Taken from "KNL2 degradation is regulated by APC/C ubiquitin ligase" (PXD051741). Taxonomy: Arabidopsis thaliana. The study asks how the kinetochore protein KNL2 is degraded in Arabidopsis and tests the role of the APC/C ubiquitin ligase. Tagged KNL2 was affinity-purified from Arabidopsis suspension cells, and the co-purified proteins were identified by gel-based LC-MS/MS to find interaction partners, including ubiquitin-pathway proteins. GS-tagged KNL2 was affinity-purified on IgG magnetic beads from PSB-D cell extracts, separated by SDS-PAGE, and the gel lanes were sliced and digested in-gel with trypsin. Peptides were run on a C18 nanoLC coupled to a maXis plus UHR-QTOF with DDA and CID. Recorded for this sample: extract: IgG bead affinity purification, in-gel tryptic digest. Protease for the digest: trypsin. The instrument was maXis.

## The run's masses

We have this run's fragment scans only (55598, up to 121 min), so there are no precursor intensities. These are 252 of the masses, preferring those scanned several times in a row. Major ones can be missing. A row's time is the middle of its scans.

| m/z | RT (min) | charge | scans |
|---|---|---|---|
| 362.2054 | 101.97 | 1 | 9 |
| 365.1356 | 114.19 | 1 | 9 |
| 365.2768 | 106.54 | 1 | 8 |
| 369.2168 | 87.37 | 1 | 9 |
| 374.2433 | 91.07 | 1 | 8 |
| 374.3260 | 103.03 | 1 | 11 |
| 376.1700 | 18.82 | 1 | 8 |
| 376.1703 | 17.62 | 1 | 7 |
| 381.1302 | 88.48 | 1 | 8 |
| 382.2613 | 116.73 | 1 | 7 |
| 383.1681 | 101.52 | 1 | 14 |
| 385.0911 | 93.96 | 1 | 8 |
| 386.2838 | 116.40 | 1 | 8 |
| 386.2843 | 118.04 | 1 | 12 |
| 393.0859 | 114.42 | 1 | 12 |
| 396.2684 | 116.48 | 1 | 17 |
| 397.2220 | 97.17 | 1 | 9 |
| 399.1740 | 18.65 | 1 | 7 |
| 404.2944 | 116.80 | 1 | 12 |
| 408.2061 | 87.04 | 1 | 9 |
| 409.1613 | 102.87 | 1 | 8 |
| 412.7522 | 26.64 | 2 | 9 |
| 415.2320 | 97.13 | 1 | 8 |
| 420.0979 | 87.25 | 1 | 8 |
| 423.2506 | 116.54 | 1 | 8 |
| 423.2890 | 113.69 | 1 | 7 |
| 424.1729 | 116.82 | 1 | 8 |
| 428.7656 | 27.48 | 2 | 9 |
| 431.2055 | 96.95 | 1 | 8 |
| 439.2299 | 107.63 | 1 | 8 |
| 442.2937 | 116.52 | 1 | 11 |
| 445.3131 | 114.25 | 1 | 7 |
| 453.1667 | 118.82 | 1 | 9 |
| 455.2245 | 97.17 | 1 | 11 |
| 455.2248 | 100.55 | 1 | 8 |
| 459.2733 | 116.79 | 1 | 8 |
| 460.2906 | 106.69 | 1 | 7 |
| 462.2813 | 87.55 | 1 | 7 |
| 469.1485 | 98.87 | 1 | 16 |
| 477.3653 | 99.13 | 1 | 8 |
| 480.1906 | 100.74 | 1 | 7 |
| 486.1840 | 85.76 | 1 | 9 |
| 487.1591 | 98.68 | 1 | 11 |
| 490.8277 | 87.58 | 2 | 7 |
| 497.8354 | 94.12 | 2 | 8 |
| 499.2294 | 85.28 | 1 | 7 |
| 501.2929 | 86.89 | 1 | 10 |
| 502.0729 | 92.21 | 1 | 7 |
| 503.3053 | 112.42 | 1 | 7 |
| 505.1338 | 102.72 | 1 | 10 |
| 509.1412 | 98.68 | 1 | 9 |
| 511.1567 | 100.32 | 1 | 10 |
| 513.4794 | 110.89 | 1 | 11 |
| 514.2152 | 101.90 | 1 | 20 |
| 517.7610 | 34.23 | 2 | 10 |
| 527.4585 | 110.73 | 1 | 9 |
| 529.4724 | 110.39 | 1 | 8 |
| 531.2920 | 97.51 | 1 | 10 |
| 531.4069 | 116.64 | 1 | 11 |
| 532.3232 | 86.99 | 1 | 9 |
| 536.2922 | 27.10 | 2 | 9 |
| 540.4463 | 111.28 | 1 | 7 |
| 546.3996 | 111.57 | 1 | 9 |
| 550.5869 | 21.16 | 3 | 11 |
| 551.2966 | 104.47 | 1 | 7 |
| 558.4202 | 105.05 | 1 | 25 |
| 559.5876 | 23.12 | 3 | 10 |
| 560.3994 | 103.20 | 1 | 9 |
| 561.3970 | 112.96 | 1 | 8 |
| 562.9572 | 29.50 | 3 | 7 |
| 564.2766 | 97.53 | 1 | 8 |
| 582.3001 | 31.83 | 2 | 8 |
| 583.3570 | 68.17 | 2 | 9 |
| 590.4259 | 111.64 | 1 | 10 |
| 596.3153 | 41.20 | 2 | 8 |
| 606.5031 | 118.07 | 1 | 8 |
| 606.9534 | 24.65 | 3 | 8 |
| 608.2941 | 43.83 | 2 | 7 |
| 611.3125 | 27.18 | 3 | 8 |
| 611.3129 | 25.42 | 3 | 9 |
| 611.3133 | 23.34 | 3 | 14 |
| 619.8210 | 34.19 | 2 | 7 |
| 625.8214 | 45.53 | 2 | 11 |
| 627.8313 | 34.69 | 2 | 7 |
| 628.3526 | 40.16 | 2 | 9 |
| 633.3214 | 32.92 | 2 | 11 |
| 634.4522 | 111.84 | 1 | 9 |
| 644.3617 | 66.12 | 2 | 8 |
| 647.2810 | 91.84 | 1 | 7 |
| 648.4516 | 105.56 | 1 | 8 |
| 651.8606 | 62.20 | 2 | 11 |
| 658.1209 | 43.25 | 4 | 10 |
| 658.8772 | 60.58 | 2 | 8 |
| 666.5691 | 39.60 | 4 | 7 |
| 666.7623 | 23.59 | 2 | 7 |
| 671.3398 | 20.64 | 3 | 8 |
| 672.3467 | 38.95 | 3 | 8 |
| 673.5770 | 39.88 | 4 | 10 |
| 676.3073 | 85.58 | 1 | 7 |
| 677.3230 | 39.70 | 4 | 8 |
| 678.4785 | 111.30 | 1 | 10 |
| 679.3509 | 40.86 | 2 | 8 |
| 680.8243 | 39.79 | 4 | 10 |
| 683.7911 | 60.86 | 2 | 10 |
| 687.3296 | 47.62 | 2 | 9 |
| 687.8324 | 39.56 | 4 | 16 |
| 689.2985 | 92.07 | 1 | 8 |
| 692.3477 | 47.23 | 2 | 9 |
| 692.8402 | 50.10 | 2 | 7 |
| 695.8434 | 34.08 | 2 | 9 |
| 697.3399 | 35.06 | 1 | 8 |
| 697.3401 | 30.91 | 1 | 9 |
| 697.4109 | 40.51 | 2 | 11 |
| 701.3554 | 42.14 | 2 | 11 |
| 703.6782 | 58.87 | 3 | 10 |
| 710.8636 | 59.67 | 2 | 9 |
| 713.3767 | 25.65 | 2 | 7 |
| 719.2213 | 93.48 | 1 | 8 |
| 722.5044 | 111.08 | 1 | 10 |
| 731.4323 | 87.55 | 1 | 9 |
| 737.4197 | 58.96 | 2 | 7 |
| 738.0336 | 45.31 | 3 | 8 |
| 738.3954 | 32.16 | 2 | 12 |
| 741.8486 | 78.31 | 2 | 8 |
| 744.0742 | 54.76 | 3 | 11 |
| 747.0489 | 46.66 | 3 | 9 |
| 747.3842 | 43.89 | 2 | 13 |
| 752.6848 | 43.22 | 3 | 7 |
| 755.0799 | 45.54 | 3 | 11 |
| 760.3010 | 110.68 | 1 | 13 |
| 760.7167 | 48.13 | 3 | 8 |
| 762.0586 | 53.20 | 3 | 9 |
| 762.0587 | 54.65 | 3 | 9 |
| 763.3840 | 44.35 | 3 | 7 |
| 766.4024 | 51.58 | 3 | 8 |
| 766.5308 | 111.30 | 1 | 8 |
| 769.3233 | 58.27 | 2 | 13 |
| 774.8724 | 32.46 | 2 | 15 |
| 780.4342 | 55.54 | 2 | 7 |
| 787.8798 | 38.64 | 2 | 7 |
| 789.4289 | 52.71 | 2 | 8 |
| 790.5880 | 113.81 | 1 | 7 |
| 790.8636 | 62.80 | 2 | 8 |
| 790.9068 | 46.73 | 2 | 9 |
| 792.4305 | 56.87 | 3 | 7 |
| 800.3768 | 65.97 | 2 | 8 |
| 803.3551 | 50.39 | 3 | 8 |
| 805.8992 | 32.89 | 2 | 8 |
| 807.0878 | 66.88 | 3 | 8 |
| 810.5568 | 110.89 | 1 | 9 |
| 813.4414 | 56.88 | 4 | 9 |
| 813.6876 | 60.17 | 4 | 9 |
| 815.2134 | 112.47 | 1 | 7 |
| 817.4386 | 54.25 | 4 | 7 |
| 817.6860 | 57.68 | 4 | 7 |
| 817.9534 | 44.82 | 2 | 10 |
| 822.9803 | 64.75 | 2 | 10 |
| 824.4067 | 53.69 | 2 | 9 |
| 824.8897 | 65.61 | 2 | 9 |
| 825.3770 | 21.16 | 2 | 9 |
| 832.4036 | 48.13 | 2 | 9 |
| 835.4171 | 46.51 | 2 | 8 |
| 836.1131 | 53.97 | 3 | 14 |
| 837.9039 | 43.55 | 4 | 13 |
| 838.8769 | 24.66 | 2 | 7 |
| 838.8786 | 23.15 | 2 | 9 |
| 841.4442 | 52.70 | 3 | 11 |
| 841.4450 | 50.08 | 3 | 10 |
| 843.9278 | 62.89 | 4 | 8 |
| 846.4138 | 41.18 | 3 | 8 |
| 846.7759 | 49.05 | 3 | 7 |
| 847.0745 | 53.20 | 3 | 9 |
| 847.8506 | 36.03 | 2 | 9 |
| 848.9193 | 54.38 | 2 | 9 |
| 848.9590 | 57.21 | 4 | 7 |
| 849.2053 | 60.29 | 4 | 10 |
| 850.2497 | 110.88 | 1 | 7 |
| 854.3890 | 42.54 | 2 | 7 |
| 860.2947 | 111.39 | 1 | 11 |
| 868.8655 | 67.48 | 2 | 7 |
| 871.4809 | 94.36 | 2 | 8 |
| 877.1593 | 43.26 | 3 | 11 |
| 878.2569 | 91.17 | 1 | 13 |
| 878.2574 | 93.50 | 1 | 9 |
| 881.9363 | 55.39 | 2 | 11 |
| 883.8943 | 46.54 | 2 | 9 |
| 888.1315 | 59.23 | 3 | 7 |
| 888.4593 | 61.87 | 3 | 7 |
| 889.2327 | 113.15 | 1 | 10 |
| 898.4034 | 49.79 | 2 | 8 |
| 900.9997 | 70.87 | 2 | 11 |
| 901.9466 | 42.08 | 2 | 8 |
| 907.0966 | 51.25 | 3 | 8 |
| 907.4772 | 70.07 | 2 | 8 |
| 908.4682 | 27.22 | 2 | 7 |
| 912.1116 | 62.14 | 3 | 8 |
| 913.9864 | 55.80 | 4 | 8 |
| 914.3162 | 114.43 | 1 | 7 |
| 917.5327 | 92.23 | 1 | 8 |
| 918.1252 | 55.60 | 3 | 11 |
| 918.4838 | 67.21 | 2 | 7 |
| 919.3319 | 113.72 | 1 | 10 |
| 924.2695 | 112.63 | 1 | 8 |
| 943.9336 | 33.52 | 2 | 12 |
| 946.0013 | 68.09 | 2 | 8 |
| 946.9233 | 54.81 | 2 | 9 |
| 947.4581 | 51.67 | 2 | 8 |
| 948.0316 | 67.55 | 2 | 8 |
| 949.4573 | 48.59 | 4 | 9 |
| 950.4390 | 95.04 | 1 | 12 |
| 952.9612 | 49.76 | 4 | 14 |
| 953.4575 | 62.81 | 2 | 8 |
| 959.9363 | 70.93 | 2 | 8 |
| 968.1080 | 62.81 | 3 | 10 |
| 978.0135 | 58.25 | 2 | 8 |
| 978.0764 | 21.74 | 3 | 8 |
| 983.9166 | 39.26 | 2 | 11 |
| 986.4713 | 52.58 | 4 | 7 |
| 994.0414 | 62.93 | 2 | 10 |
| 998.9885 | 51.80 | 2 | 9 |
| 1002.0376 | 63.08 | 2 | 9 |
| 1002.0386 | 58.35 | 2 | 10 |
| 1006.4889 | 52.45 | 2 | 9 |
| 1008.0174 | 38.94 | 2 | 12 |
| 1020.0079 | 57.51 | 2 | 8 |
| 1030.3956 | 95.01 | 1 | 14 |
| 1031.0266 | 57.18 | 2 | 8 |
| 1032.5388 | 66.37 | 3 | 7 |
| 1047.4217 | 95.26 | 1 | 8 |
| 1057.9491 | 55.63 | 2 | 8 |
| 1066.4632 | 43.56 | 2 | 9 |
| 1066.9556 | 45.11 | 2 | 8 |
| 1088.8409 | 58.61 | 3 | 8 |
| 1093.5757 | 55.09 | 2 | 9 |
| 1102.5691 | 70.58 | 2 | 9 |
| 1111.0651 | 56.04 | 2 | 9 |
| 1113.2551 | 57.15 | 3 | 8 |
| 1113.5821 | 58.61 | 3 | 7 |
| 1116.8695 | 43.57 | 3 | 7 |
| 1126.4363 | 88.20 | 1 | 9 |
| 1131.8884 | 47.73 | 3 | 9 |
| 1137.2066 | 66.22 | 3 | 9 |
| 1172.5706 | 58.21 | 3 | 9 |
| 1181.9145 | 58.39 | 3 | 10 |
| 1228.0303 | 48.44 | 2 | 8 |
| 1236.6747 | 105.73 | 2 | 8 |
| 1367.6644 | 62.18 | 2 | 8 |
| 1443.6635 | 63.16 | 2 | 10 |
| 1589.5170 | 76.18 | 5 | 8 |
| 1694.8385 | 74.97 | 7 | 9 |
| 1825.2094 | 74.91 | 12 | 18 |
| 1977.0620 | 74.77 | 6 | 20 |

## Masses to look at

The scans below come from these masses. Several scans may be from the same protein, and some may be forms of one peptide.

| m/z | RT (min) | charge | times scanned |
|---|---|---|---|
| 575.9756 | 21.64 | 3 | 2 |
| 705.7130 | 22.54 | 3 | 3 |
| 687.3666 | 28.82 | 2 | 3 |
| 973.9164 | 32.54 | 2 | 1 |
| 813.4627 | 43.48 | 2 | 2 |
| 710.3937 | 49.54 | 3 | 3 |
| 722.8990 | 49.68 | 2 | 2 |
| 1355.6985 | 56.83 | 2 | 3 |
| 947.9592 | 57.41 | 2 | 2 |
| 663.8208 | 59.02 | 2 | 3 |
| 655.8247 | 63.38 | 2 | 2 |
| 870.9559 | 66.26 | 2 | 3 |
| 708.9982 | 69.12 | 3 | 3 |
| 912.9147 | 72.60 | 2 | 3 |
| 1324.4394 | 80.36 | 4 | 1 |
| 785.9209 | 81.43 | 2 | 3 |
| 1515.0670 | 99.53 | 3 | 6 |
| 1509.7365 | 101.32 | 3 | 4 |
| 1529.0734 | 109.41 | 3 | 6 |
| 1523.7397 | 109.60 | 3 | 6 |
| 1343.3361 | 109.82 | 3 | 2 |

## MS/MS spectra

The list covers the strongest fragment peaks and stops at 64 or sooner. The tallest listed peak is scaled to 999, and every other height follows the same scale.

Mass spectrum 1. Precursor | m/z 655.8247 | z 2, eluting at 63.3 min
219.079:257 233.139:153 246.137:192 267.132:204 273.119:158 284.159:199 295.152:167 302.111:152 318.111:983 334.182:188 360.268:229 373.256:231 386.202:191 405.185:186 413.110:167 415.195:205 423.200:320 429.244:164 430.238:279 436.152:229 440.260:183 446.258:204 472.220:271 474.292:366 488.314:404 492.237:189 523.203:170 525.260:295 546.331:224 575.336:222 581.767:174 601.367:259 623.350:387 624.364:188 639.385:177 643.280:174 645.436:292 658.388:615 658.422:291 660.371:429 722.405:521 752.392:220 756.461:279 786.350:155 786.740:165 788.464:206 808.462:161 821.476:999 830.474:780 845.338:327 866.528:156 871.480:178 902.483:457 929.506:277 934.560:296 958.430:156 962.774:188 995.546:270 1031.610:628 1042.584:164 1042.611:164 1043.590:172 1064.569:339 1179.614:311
Peaks accounted for:
474.292,y4
660.371,y5
830.474,y7
1064.569,y9
1179.614,y10
318.111,b3
219.079,a2
Potential peptides:
- MDAYGLWDLVK, confident
From: Small ribosomal subunit protein mS80 (rPPR6) (At3g02650, P0C896)

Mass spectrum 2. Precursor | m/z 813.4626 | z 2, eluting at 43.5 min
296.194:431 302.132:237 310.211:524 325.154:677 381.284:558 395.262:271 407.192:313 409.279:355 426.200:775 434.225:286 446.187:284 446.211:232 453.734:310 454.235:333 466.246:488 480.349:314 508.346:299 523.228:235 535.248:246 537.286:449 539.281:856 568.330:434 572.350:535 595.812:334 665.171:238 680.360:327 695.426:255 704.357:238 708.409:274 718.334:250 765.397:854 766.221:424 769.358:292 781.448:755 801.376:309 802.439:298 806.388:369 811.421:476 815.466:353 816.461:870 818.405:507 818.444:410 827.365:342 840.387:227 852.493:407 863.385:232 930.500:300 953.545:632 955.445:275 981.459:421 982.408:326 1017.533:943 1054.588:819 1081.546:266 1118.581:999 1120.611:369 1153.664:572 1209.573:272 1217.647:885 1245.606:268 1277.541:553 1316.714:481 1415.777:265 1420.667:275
Peaks accounted for:
572.350,y5
802.439,y7
930.500,y8
1017.533,y9
1118.581,y10
1217.647,y11
1316.714,y12
1415.777,y13
310.211,b3
409.279,b4
508.346,b5
1054.588,b10
381.284,a4
296.194,internal PVV
395.262,internal PVVV
446.187,internal TSQE
Potential peptides:
- LPVVVTSQETNLVAR, confident
From: Serine/threonine protein phosphatase 2A 55 kDa regulatory subunit B beta isoform (PP2AB2, Q39247)

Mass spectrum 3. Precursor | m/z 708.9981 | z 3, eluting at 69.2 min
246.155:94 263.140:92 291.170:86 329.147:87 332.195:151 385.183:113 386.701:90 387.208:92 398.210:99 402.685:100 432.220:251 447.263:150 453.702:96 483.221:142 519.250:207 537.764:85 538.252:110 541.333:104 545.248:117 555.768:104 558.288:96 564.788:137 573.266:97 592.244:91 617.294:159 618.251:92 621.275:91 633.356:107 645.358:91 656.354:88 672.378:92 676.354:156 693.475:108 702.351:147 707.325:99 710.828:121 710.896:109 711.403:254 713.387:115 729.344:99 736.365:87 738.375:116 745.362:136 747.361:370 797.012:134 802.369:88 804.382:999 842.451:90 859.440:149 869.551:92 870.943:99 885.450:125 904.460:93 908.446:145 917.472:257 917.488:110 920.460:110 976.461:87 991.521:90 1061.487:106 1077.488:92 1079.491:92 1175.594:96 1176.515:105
Peaks accounted for:
246.155,y2
432.220,y4
519.250,y5
747.361,y7
804.382,y8
917.472,y9
1077.488,b10
729.344,y7-H2O
483.221,b5-H2O
802.369,b8-H2O
329.147,internal AQE
Potential peptides:
- NDGTITFAQEMLGDLSGEAR, fairly confident
From: Small ribosomal subunit protein mS80 (rPPR6) (At3g02650, P0C896)

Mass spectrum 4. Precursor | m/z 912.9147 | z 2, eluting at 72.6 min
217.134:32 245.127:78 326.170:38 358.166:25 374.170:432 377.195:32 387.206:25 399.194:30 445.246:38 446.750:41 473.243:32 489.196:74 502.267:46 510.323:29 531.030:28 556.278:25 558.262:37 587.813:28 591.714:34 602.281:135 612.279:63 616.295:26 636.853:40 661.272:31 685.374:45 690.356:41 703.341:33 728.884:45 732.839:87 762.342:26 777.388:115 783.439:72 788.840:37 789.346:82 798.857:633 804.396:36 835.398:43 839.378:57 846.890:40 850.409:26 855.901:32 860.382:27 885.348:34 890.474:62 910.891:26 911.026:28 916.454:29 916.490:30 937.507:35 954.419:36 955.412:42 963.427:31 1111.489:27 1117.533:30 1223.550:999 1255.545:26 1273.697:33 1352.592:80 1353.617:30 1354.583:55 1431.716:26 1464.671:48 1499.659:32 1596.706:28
Peaks accounted for:
377.195,y3
839.378,y6
954.419,y7
1223.550,y10
612.279,y10^2+
1352.592,y11
1499.659,y12
1596.706,y13
798.857,y13^2+
326.170,b3
473.243,b4
602.281,b5
846.890,y14-NH3^2+
445.246,a4
217.134,internal PF-CO
245.127,internal PF
374.170,internal PFE
Potential peptides:
- DLPFEPTADFWEAMR, confident
From: Pentatricopeptide repeat-containing protein At2g15690, mitochondrial (PCMP-H66, Q9ZQE5)

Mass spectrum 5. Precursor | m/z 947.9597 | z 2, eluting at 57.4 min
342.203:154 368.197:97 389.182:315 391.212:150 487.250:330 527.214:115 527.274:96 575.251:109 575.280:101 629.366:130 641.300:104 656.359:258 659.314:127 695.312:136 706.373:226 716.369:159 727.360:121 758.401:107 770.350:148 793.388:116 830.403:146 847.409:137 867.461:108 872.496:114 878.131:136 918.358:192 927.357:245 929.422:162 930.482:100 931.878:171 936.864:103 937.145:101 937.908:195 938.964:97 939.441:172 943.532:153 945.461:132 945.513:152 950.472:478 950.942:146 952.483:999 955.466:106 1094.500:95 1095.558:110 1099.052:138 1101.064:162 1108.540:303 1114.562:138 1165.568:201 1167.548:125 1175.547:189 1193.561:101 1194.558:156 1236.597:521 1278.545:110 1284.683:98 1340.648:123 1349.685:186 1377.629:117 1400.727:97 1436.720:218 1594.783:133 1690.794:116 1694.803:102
Peaks accounted for:
1108.540,y9
1165.568,y10
1236.597,y11
1349.685,y12
1436.720,y13
1594.783,y15
659.314,b6
1377.629,b13
641.300,b6-H2O
770.350,b8-NH3
938.964,precursor-H2O^2+
939.441,precursor-NH3^2+
Potential peptides:
- NWGTSIAGPNTFMETLR, fairly confident
From: CBS domain-containing protein CBSCBSPB4 (CBSCBSPB4, Q0WLC7)

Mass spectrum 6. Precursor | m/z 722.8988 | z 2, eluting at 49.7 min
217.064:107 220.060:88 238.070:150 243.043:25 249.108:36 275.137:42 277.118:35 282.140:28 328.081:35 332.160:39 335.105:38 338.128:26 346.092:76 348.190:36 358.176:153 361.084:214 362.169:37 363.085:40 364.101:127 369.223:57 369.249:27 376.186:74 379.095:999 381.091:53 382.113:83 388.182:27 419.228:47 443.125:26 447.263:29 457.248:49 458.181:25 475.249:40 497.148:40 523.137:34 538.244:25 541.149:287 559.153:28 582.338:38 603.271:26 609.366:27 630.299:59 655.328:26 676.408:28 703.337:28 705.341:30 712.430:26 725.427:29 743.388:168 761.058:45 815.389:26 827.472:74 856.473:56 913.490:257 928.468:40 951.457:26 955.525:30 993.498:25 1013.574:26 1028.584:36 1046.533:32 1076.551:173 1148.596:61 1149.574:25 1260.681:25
Peaks accounted for:
369.223,y3
630.299,y5
743.388,y6
856.473,y7
913.490,y8
457.248,y8^2+
1076.551,y9
1260.681,y11
369.249,b4
Potential peptides:
- LAIAYGIIC[+57.0215]TPPR, confident
From: Pentatricopeptide repeat-containing protein At2g15690, mitochondrial (PCMP-H66, Q9ZQE5)

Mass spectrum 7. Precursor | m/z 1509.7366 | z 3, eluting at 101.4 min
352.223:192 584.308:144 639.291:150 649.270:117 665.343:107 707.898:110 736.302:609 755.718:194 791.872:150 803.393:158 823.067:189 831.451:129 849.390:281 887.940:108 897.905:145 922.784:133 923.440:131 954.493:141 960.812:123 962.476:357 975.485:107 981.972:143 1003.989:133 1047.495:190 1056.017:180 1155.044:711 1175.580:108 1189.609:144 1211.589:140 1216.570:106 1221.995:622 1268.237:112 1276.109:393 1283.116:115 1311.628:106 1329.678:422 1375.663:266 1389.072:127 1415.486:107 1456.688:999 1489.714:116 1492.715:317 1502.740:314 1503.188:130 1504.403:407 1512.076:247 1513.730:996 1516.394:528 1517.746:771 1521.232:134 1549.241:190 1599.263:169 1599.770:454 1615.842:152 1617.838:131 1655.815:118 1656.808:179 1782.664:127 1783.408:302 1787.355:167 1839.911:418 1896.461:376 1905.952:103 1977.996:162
Peaks accounted for:
649.270,y5
736.302,y6
849.390,y7
962.476,y8
1175.580,y10
1492.715,y13
803.393,y14^2+
981.972,y17^2+
1047.495,y18^2+
1155.044,y20^2+
1211.589,y21^2+
1276.109,y22^2+
1311.628,y23^2+
1375.663,y24^2+
1513.730,y26^2+
1549.241,y27^2+
1599.770,y28^2+
1787.355,y31^2+
584.308,b5
954.493,b8
1216.570,b10
1329.678,b11
1905.952,b16
Potential peptides:
- LDNLQQEIDFLTALYQAELSQMQTQISETNVILSMDNNR, confident
From: Keratin, type II cytoskeletal 1 (KRT1, P04264, Homo sapiens) (or a close relative), a common contaminant

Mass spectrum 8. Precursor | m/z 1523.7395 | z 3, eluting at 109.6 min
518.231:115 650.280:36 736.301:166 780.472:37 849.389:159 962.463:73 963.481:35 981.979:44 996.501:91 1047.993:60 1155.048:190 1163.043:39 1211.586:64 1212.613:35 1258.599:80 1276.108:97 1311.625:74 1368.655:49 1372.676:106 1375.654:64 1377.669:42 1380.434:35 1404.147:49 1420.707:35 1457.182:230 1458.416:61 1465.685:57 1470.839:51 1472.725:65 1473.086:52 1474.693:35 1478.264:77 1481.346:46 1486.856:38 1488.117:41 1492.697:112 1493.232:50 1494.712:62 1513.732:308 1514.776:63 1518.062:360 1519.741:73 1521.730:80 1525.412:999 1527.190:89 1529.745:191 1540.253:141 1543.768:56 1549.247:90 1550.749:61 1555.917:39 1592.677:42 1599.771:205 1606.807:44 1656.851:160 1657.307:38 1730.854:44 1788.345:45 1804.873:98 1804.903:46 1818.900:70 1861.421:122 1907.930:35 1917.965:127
Peaks accounted for:
518.231,y4
736.301,y6
849.389,y7
962.463,y8
1492.697,y13
981.979,y17^2+
1155.048,y20^2+
1211.586,y21^2+
1276.108,y22^2+
1311.625,y23^2+
1375.654,y24^2+
1457.182,y25^2+
1513.732,y26^2+
1549.247,y27^2+
1599.771,y28^2+
996.501,b8
1258.599,b10
1472.725,b12
1543.768,b13
1656.851,b14
1474.693,y13-H2O
1540.253,y27-H2O^2+
1518.062,precursor-NH3^3+
Potential peptides:
- [+42.0106]-LDNLQQEIDFLTALYQAELSQMQTQISETNVILSMDNNR, doubtful
From: Keratin, type II cytoskeletal 1 (KRT1, P04264, Homo sapiens) (or a close relative), a common contaminant, if the peptide is right

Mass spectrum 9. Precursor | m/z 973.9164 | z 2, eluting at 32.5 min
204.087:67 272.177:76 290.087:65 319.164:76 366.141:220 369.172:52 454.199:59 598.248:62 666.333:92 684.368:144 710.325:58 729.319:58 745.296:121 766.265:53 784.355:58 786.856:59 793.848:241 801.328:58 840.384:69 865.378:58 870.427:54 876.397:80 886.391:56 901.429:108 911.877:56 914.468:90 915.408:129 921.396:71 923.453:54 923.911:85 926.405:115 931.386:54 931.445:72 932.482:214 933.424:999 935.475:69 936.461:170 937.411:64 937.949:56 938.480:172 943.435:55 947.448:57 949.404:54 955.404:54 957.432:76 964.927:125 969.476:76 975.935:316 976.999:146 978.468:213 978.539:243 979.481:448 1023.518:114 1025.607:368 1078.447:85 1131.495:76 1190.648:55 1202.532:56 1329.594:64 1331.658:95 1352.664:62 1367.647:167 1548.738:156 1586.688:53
Peaks accounted for: none made
Potential peptides: not identified

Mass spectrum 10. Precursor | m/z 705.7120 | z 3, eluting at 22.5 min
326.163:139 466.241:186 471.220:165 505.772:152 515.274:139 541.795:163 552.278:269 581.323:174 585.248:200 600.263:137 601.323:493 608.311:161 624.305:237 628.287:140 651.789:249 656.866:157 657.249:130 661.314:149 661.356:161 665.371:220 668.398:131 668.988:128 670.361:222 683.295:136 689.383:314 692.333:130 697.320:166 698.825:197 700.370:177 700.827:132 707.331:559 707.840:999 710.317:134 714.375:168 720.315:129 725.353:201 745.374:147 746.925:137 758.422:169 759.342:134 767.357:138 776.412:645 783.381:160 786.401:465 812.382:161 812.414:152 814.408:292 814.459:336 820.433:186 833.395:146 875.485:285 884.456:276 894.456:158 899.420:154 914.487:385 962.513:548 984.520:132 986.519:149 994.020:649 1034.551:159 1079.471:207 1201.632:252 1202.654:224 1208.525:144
Peaks accounted for:
689.383,y7
776.412,y8
875.485,y9
962.513,y10
1201.632,y13
601.323,y13^2+
665.371,y14^2+
994.020,y21^2+
786.401,b8
914.487,b9
541.795,b11^2+
670.361,b14^2+
820.433,b18^2+
656.866,y14-NH3^2+
471.220,b5-H2O
661.356,b14-H2O^2+
Potential peptides:
- KDGTSPTVKPAASVSGGVETVK, fairly confident
From: T1N15.25 (Q9LP61)

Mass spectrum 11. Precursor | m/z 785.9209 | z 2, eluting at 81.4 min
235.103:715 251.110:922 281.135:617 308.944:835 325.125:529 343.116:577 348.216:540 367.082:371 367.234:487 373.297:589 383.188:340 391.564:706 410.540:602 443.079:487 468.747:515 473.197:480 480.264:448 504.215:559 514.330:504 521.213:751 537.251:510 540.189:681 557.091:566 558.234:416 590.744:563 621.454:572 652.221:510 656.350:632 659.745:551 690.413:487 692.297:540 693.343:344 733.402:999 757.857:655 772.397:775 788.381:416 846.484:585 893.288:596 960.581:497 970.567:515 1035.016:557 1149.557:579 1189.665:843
Peaks accounted for:
733.402,y7
846.484,y8
1189.665,y11
235.103,b2
Potential peptides:
- SFFTEIIASISDIK, fairly confident
From: Serine/threonine protein phosphatase 2A 55 kDa regulatory subunit B beta isoform (PP2AB2, Q39247)

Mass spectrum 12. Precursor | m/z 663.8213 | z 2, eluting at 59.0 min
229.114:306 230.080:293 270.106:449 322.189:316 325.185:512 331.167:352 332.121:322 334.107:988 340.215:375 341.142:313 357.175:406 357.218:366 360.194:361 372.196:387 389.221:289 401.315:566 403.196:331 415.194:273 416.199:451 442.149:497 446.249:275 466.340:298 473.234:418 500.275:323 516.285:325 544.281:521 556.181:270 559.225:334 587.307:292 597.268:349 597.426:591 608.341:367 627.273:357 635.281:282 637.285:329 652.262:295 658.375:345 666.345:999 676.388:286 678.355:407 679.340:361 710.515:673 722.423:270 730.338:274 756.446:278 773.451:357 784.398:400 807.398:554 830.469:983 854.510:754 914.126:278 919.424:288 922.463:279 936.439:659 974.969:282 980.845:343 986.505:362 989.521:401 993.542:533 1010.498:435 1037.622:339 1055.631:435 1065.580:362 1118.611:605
Peaks accounted for:
773.451,y6
830.469,y7
993.542,y8
334.107,b3
Potential peptides:
- M[+15.9949]DAYGLWDLVK, fairly confident
From: Small ribosomal subunit protein mS80 (rPPR6) (At3g02650, P0C896)

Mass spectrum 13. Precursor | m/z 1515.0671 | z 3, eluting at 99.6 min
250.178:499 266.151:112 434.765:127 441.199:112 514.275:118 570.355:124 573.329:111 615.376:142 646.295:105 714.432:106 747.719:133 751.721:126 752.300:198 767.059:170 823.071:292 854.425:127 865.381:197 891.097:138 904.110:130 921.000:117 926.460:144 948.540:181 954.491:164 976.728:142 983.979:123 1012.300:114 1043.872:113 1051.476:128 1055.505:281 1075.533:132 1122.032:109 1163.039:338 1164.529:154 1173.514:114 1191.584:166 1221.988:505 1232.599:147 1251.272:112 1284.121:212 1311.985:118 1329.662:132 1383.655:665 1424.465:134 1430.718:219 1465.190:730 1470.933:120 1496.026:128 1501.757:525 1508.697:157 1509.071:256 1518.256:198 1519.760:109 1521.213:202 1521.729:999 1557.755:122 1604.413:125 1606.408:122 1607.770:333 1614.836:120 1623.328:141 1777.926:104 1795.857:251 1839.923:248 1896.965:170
Against scan 7, the neutral mass is about 15.99 Da heavier. Shared peaks include that scan's b8 and b11. Moved by the same mass, divided by the ion's charge: scan 7's y6 to 752.300, y7 to 865.381, y10 to 1191.584, y13 to 1508.697, y18^2+ to 1055.505.
Peaks accounted for:
752.300,y6
865.381,y7
1191.584,y10
1508.697,y13
1055.505,y18^2+
1163.039,y20^2+
1284.121,y22^2+
1383.655,y24^2+
1465.190,y25^2+
1521.729,y26^2+
1607.770,y28^2+
954.491,b8
1329.662,b11
1430.718,b12
1501.757,b13
1614.836,b14
1509.071,precursor-H2O^3+
Potential peptides:
- LDNLQQEIDFLTALYQAELSQMQTQISETNVILSM[+15.9949]DNNR, fairly confident
From: Keratin, type II cytoskeletal 1 (KRT1, P04264, Homo sapiens) (or a close relative), a common contaminant

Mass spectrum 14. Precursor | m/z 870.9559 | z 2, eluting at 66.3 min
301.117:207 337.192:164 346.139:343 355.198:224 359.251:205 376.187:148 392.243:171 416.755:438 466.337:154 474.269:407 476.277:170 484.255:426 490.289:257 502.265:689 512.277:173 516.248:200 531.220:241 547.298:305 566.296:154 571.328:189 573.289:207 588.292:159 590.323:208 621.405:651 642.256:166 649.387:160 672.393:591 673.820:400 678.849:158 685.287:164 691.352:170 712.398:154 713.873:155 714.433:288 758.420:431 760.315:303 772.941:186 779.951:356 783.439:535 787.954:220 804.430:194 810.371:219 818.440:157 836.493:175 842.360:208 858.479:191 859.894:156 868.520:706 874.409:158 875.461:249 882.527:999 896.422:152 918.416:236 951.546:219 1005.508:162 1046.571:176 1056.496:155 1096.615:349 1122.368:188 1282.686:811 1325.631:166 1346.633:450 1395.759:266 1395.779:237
Peaks accounted for:
672.393,y6
882.527,y8
1096.615,y10
1282.686,y12
1395.779,y13
346.139,b3
516.248,b5
760.315,b7
804.430,y15-H2O^2+
649.387,internal PLPLDI
Potential peptides:
- DVMLGEDVPLPLDISK, fairly confident
From: CID domain-containing protein (At5g10060, A0A5S9Y2V8)

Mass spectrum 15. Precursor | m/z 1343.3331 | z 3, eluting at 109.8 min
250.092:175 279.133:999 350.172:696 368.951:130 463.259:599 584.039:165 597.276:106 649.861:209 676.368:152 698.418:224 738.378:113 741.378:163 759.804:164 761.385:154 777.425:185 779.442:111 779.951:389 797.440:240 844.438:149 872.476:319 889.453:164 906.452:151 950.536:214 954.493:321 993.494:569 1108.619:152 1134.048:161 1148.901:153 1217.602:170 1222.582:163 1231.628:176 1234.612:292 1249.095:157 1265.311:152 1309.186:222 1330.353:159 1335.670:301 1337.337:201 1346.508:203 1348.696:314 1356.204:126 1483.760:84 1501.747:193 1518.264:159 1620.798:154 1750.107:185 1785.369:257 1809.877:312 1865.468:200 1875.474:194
Relative to scan 7, the neutral mass is about 499.21 Da lighter. Shared peaks include scan 7's b8. Moved by the same mass: scan 7's y7 to 350.172 (y3 here), y8 to 463.259 (y4 here), y10 to 676.368 (y6 here), y13 to 993.494 (y9 here).
Peaks accounted for:
350.172,y3
463.259,y4
676.368,y6
777.425,y7
906.452,y8
993.494,y9
1234.612,y11
1335.670,y12
1809.877,y16
954.493,b8
1501.747,b13
1217.602,y11-NH3
1483.760,b13-H2O
1337.337,precursor-H2O^3+
Potential peptides:
- LDNLQQEIDFLTALYQAELSQMQTQISETNVILSM, fairly confident
From: Keratin, type II cytoskeletal 1 (KRT1, P04264, Homo sapiens) (or a close relative), a common contaminant

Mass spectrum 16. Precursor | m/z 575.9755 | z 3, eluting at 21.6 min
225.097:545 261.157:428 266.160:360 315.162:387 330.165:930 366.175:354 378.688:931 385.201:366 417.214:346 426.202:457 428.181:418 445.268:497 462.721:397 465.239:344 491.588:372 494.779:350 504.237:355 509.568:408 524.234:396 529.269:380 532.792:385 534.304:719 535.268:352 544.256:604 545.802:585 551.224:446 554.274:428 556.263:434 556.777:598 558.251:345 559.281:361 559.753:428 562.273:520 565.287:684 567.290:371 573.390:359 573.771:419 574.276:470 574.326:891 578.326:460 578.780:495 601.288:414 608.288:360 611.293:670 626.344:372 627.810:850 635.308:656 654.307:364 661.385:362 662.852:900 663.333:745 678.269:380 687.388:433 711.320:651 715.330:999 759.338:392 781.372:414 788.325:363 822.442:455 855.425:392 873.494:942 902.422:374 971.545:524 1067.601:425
Peaks accounted for:
873.494,y7
1067.601,y9
534.304,y9^2+
626.344,y11^2+
225.097,b2
562.273,b5
330.165,b6^2+
378.688,b7^2+
266.160,y2-H2O
574.326,y10-NH3^2+
544.256,b5-H2O
Potential peptides:
- SHHLSPPPPIHLEHK, doubtful
From: SWI/SNF complex component SNF12 homolog (At5g14170, Q9FMT4), if the peptide is right

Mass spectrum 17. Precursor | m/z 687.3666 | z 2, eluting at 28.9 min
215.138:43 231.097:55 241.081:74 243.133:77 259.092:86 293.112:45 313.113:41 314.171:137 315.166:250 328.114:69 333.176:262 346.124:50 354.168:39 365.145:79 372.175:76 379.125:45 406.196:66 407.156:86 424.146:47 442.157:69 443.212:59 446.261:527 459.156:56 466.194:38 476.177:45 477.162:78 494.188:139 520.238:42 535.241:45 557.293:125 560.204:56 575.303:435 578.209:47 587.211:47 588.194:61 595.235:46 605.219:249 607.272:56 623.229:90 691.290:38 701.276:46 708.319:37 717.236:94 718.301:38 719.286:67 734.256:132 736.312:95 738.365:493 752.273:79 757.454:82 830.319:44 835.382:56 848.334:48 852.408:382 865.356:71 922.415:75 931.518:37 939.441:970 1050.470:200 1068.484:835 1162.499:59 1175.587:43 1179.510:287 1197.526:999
Peaks accounted for:
757.454,y7
931.518,y9
1175.587,y11
443.212,b4
Potential peptides:
- VVEDSSPTLVTAR, fairly confident
From: UBX domain-containing protein (C24_LOCUS17558, A0A5S9XRW3)

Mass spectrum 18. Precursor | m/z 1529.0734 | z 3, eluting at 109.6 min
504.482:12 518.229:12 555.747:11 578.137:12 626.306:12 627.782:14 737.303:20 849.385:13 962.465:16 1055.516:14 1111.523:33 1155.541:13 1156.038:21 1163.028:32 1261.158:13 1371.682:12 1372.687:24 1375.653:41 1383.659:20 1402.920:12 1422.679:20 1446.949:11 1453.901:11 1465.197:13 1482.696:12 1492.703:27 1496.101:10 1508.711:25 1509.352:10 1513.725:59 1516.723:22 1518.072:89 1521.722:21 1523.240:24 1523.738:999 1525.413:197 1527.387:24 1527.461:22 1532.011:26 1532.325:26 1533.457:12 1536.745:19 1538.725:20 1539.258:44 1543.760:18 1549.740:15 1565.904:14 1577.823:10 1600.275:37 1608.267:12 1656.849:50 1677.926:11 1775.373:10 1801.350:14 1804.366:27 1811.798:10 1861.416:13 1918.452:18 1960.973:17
Peaks accounted for:
518.229,y4
849.385,y7
962.465,y8
1492.703,y13
1055.516,y18^2+
1163.028,y20^2+
1383.659,y24^2+
1465.197,y25^2+
1521.722,y26^2+
626.306,b5
1111.523,b9
1371.682,b11
1543.760,b13
1656.849,b14
Potential peptides:
- [+42.0106]-LDNLQQEIDFLTALYQAELSQM[+15.9949]QTQISETNVILSMDNNR, tentative
From: Keratin, type II cytoskeletal 1 (KRT1, P04264, Homo sapiens) (or a close relative), a common contaminant, if the peptide is right

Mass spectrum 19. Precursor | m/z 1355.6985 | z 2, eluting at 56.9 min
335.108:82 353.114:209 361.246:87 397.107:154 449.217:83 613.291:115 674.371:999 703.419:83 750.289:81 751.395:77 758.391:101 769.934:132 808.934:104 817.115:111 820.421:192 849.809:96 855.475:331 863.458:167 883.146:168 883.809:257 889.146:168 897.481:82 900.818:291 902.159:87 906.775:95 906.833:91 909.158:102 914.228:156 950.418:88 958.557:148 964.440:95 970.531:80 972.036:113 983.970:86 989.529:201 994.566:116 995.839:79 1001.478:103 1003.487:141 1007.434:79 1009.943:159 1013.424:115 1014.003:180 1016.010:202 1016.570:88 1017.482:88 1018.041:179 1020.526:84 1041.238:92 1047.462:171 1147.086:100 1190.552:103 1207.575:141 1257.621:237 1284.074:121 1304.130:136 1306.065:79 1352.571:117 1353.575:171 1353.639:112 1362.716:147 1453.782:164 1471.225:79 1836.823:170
Peaks accounted for:
361.246,y3
1453.782,y14
1018.041,y19^2+
1047.462,b9
1257.621,b11
Potential peptides:
- SDFIVNENQPLPDPVLASSTPQTIK, tentative
From: T1N15.25 (Q9LP61), if the peptide is right

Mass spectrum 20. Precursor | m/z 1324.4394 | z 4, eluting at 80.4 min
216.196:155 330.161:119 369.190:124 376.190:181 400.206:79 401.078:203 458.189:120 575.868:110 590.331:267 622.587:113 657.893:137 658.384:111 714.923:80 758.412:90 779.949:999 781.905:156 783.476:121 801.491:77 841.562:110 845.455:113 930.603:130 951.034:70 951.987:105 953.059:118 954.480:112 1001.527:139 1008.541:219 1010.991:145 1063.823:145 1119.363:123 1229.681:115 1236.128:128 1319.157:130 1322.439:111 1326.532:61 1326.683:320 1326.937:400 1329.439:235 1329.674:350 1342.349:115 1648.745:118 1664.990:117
Peaks accounted for: none made
Potential peptides: unassigned

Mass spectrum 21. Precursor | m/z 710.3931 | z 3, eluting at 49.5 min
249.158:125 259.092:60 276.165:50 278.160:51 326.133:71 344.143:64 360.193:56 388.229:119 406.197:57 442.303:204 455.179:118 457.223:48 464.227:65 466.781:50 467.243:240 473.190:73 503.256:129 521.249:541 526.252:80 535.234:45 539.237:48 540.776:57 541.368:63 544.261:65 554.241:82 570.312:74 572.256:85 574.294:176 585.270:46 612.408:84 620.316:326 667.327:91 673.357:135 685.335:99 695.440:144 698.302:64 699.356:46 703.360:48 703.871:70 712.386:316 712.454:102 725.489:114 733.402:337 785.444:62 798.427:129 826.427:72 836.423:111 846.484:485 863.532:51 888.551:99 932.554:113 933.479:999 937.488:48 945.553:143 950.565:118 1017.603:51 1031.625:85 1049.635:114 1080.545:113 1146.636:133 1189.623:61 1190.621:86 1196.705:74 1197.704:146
Peaks accounted for:
388.229,y4
503.256,y5
574.294,y6
673.357,y7
836.423,y8
933.479,y9
467.243,y9^2+
1080.545,y10
540.776,y10^2+
695.440,b7
863.532,b9
950.565,b10
1049.635,b11
1196.705,b12
932.554,b10-H2O
466.781,b10-H2O^2+
1031.625,b11-H2O
360.193,internal PYV
Potential peptides:
- KPIVVSAPASVFPYVAN[+0.9840]GGVR, confident
From: T1N15.25 (Q9LP61)

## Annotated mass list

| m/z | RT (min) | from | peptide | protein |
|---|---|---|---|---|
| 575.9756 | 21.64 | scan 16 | SHHLSPPPPIHLEHK (only a guess) | At5g14170, if the peptide is right |
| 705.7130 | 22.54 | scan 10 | KDGTSPTVKPAASVSGGVETVK | T1N15.25 (Q9LP61) |
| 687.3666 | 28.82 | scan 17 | VVEDSSPTLVTAR | UBX domain-containing protein (A0A5S9XRW3) |
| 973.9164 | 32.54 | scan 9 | unlabelled | - |
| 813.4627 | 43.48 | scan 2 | LPVVVTSQETNLVAR | PP2AB2 |
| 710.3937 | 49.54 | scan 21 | KPIVVSAPASVFPYVAN[+0.9840]GGVR | T1N15.25 (Q9LP61) |
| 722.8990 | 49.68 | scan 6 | LAIAYGIIC[+57.0215]TPPR | PCMP-H66 |
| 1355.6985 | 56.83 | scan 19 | SDFIVNENQPLPDPVLASSTPQTIK (uncertain) | T1N15.25 (Q9LP61), if the peptide is right |
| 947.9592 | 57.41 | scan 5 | NWGTSIAGPNTFMETLR | CBSCBSPB4 |
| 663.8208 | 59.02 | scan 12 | M[+15.9949]DAYGLWDLVK | At3g02650 |
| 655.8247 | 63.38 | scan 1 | MDAYGLWDLVK | At3g02650 |
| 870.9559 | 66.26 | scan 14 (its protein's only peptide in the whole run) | DVMLGEDVPLPLDISK | CID domain-containing protein (A0A5S9Y2V8) (rests on one peptide) |
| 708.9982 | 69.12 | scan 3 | NDGTITFAQEMLGDLSGEAR | At3g02650 |
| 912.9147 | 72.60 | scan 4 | DLPFEPTADFWEAMR | PCMP-H66 |
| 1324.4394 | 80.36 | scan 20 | unlabelled | - |
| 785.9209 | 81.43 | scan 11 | SFFTEIIASISDIK | PP2AB2 |
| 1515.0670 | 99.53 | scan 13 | LDNLQQEIDFLTALYQAELSQMQTQISETNVILSM[+15.9949]DNNR | KRT1 of Homo sapiens (or a close relative), a contaminant |
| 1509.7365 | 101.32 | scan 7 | LDNLQQEIDFLTALYQAELSQMQTQISETNVILSMDNNR | KRT1 of Homo sapiens (or a close relative), a contaminant |
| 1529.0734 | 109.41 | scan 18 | [+42.0106]-LDNLQQEIDFLTALYQAELSQM[+15.9949]QTQISETNVILSMDNNR (only a guess) | KRT1 of Homo sapiens (or a close relative), a contaminant, if the peptide is right |
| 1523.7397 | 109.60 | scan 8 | [+42.0106]-LDNLQQEIDFLTALYQAELSQMQTQISETNVILSMDNNR (only a guess) | KRT1 of Homo sapiens (or a close relative), a contaminant, if the peptide is right |
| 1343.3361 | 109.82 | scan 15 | LDNLQQEIDFLTALYQAELSQMQTQISETNVILSM | KRT1 of Homo sapiens (or a close relative), a contaminant |

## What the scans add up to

- Scans 1, 3 and 12: 2 peptides of Small ribosomal subunit protein mS80 (rPPR6) (At3g02650, P0C896). These scans cover residues 208-218 and 349-368 of its 576 residues.
- Scans 2 and 11: 2 peptides of Serine/threonine protein phosphatase 2A 55 kDa regulatory subunit B beta isoform (PP2AB2, Q39247). These scans cover residues 198-212 and 324-337 of its 501 residues.
- Scans 4 and 6: 2 peptides of Pentatricopeptide repeat-containing protein At2g15690, mitochondrial (PCMP-H66, Q9ZQE5). These scans cover residues 398-412 and 515-527 of its 579 residues.
- Scans 7, 13 and 15: 2 peptides of Keratin, type II cytoskeletal 1 (KRT1, P04264, Homo sapiens), a common contaminant. These scans cover residues 305-343 of its 644 residues. Scans 8 and 18 may belong here too.
- Scans 10 and 21: 2 peptides of T1N15.25 (Q9LP61). These scans cover residues 364-385 and 401-421 of its 594 residues. Scan 19 may belong here too.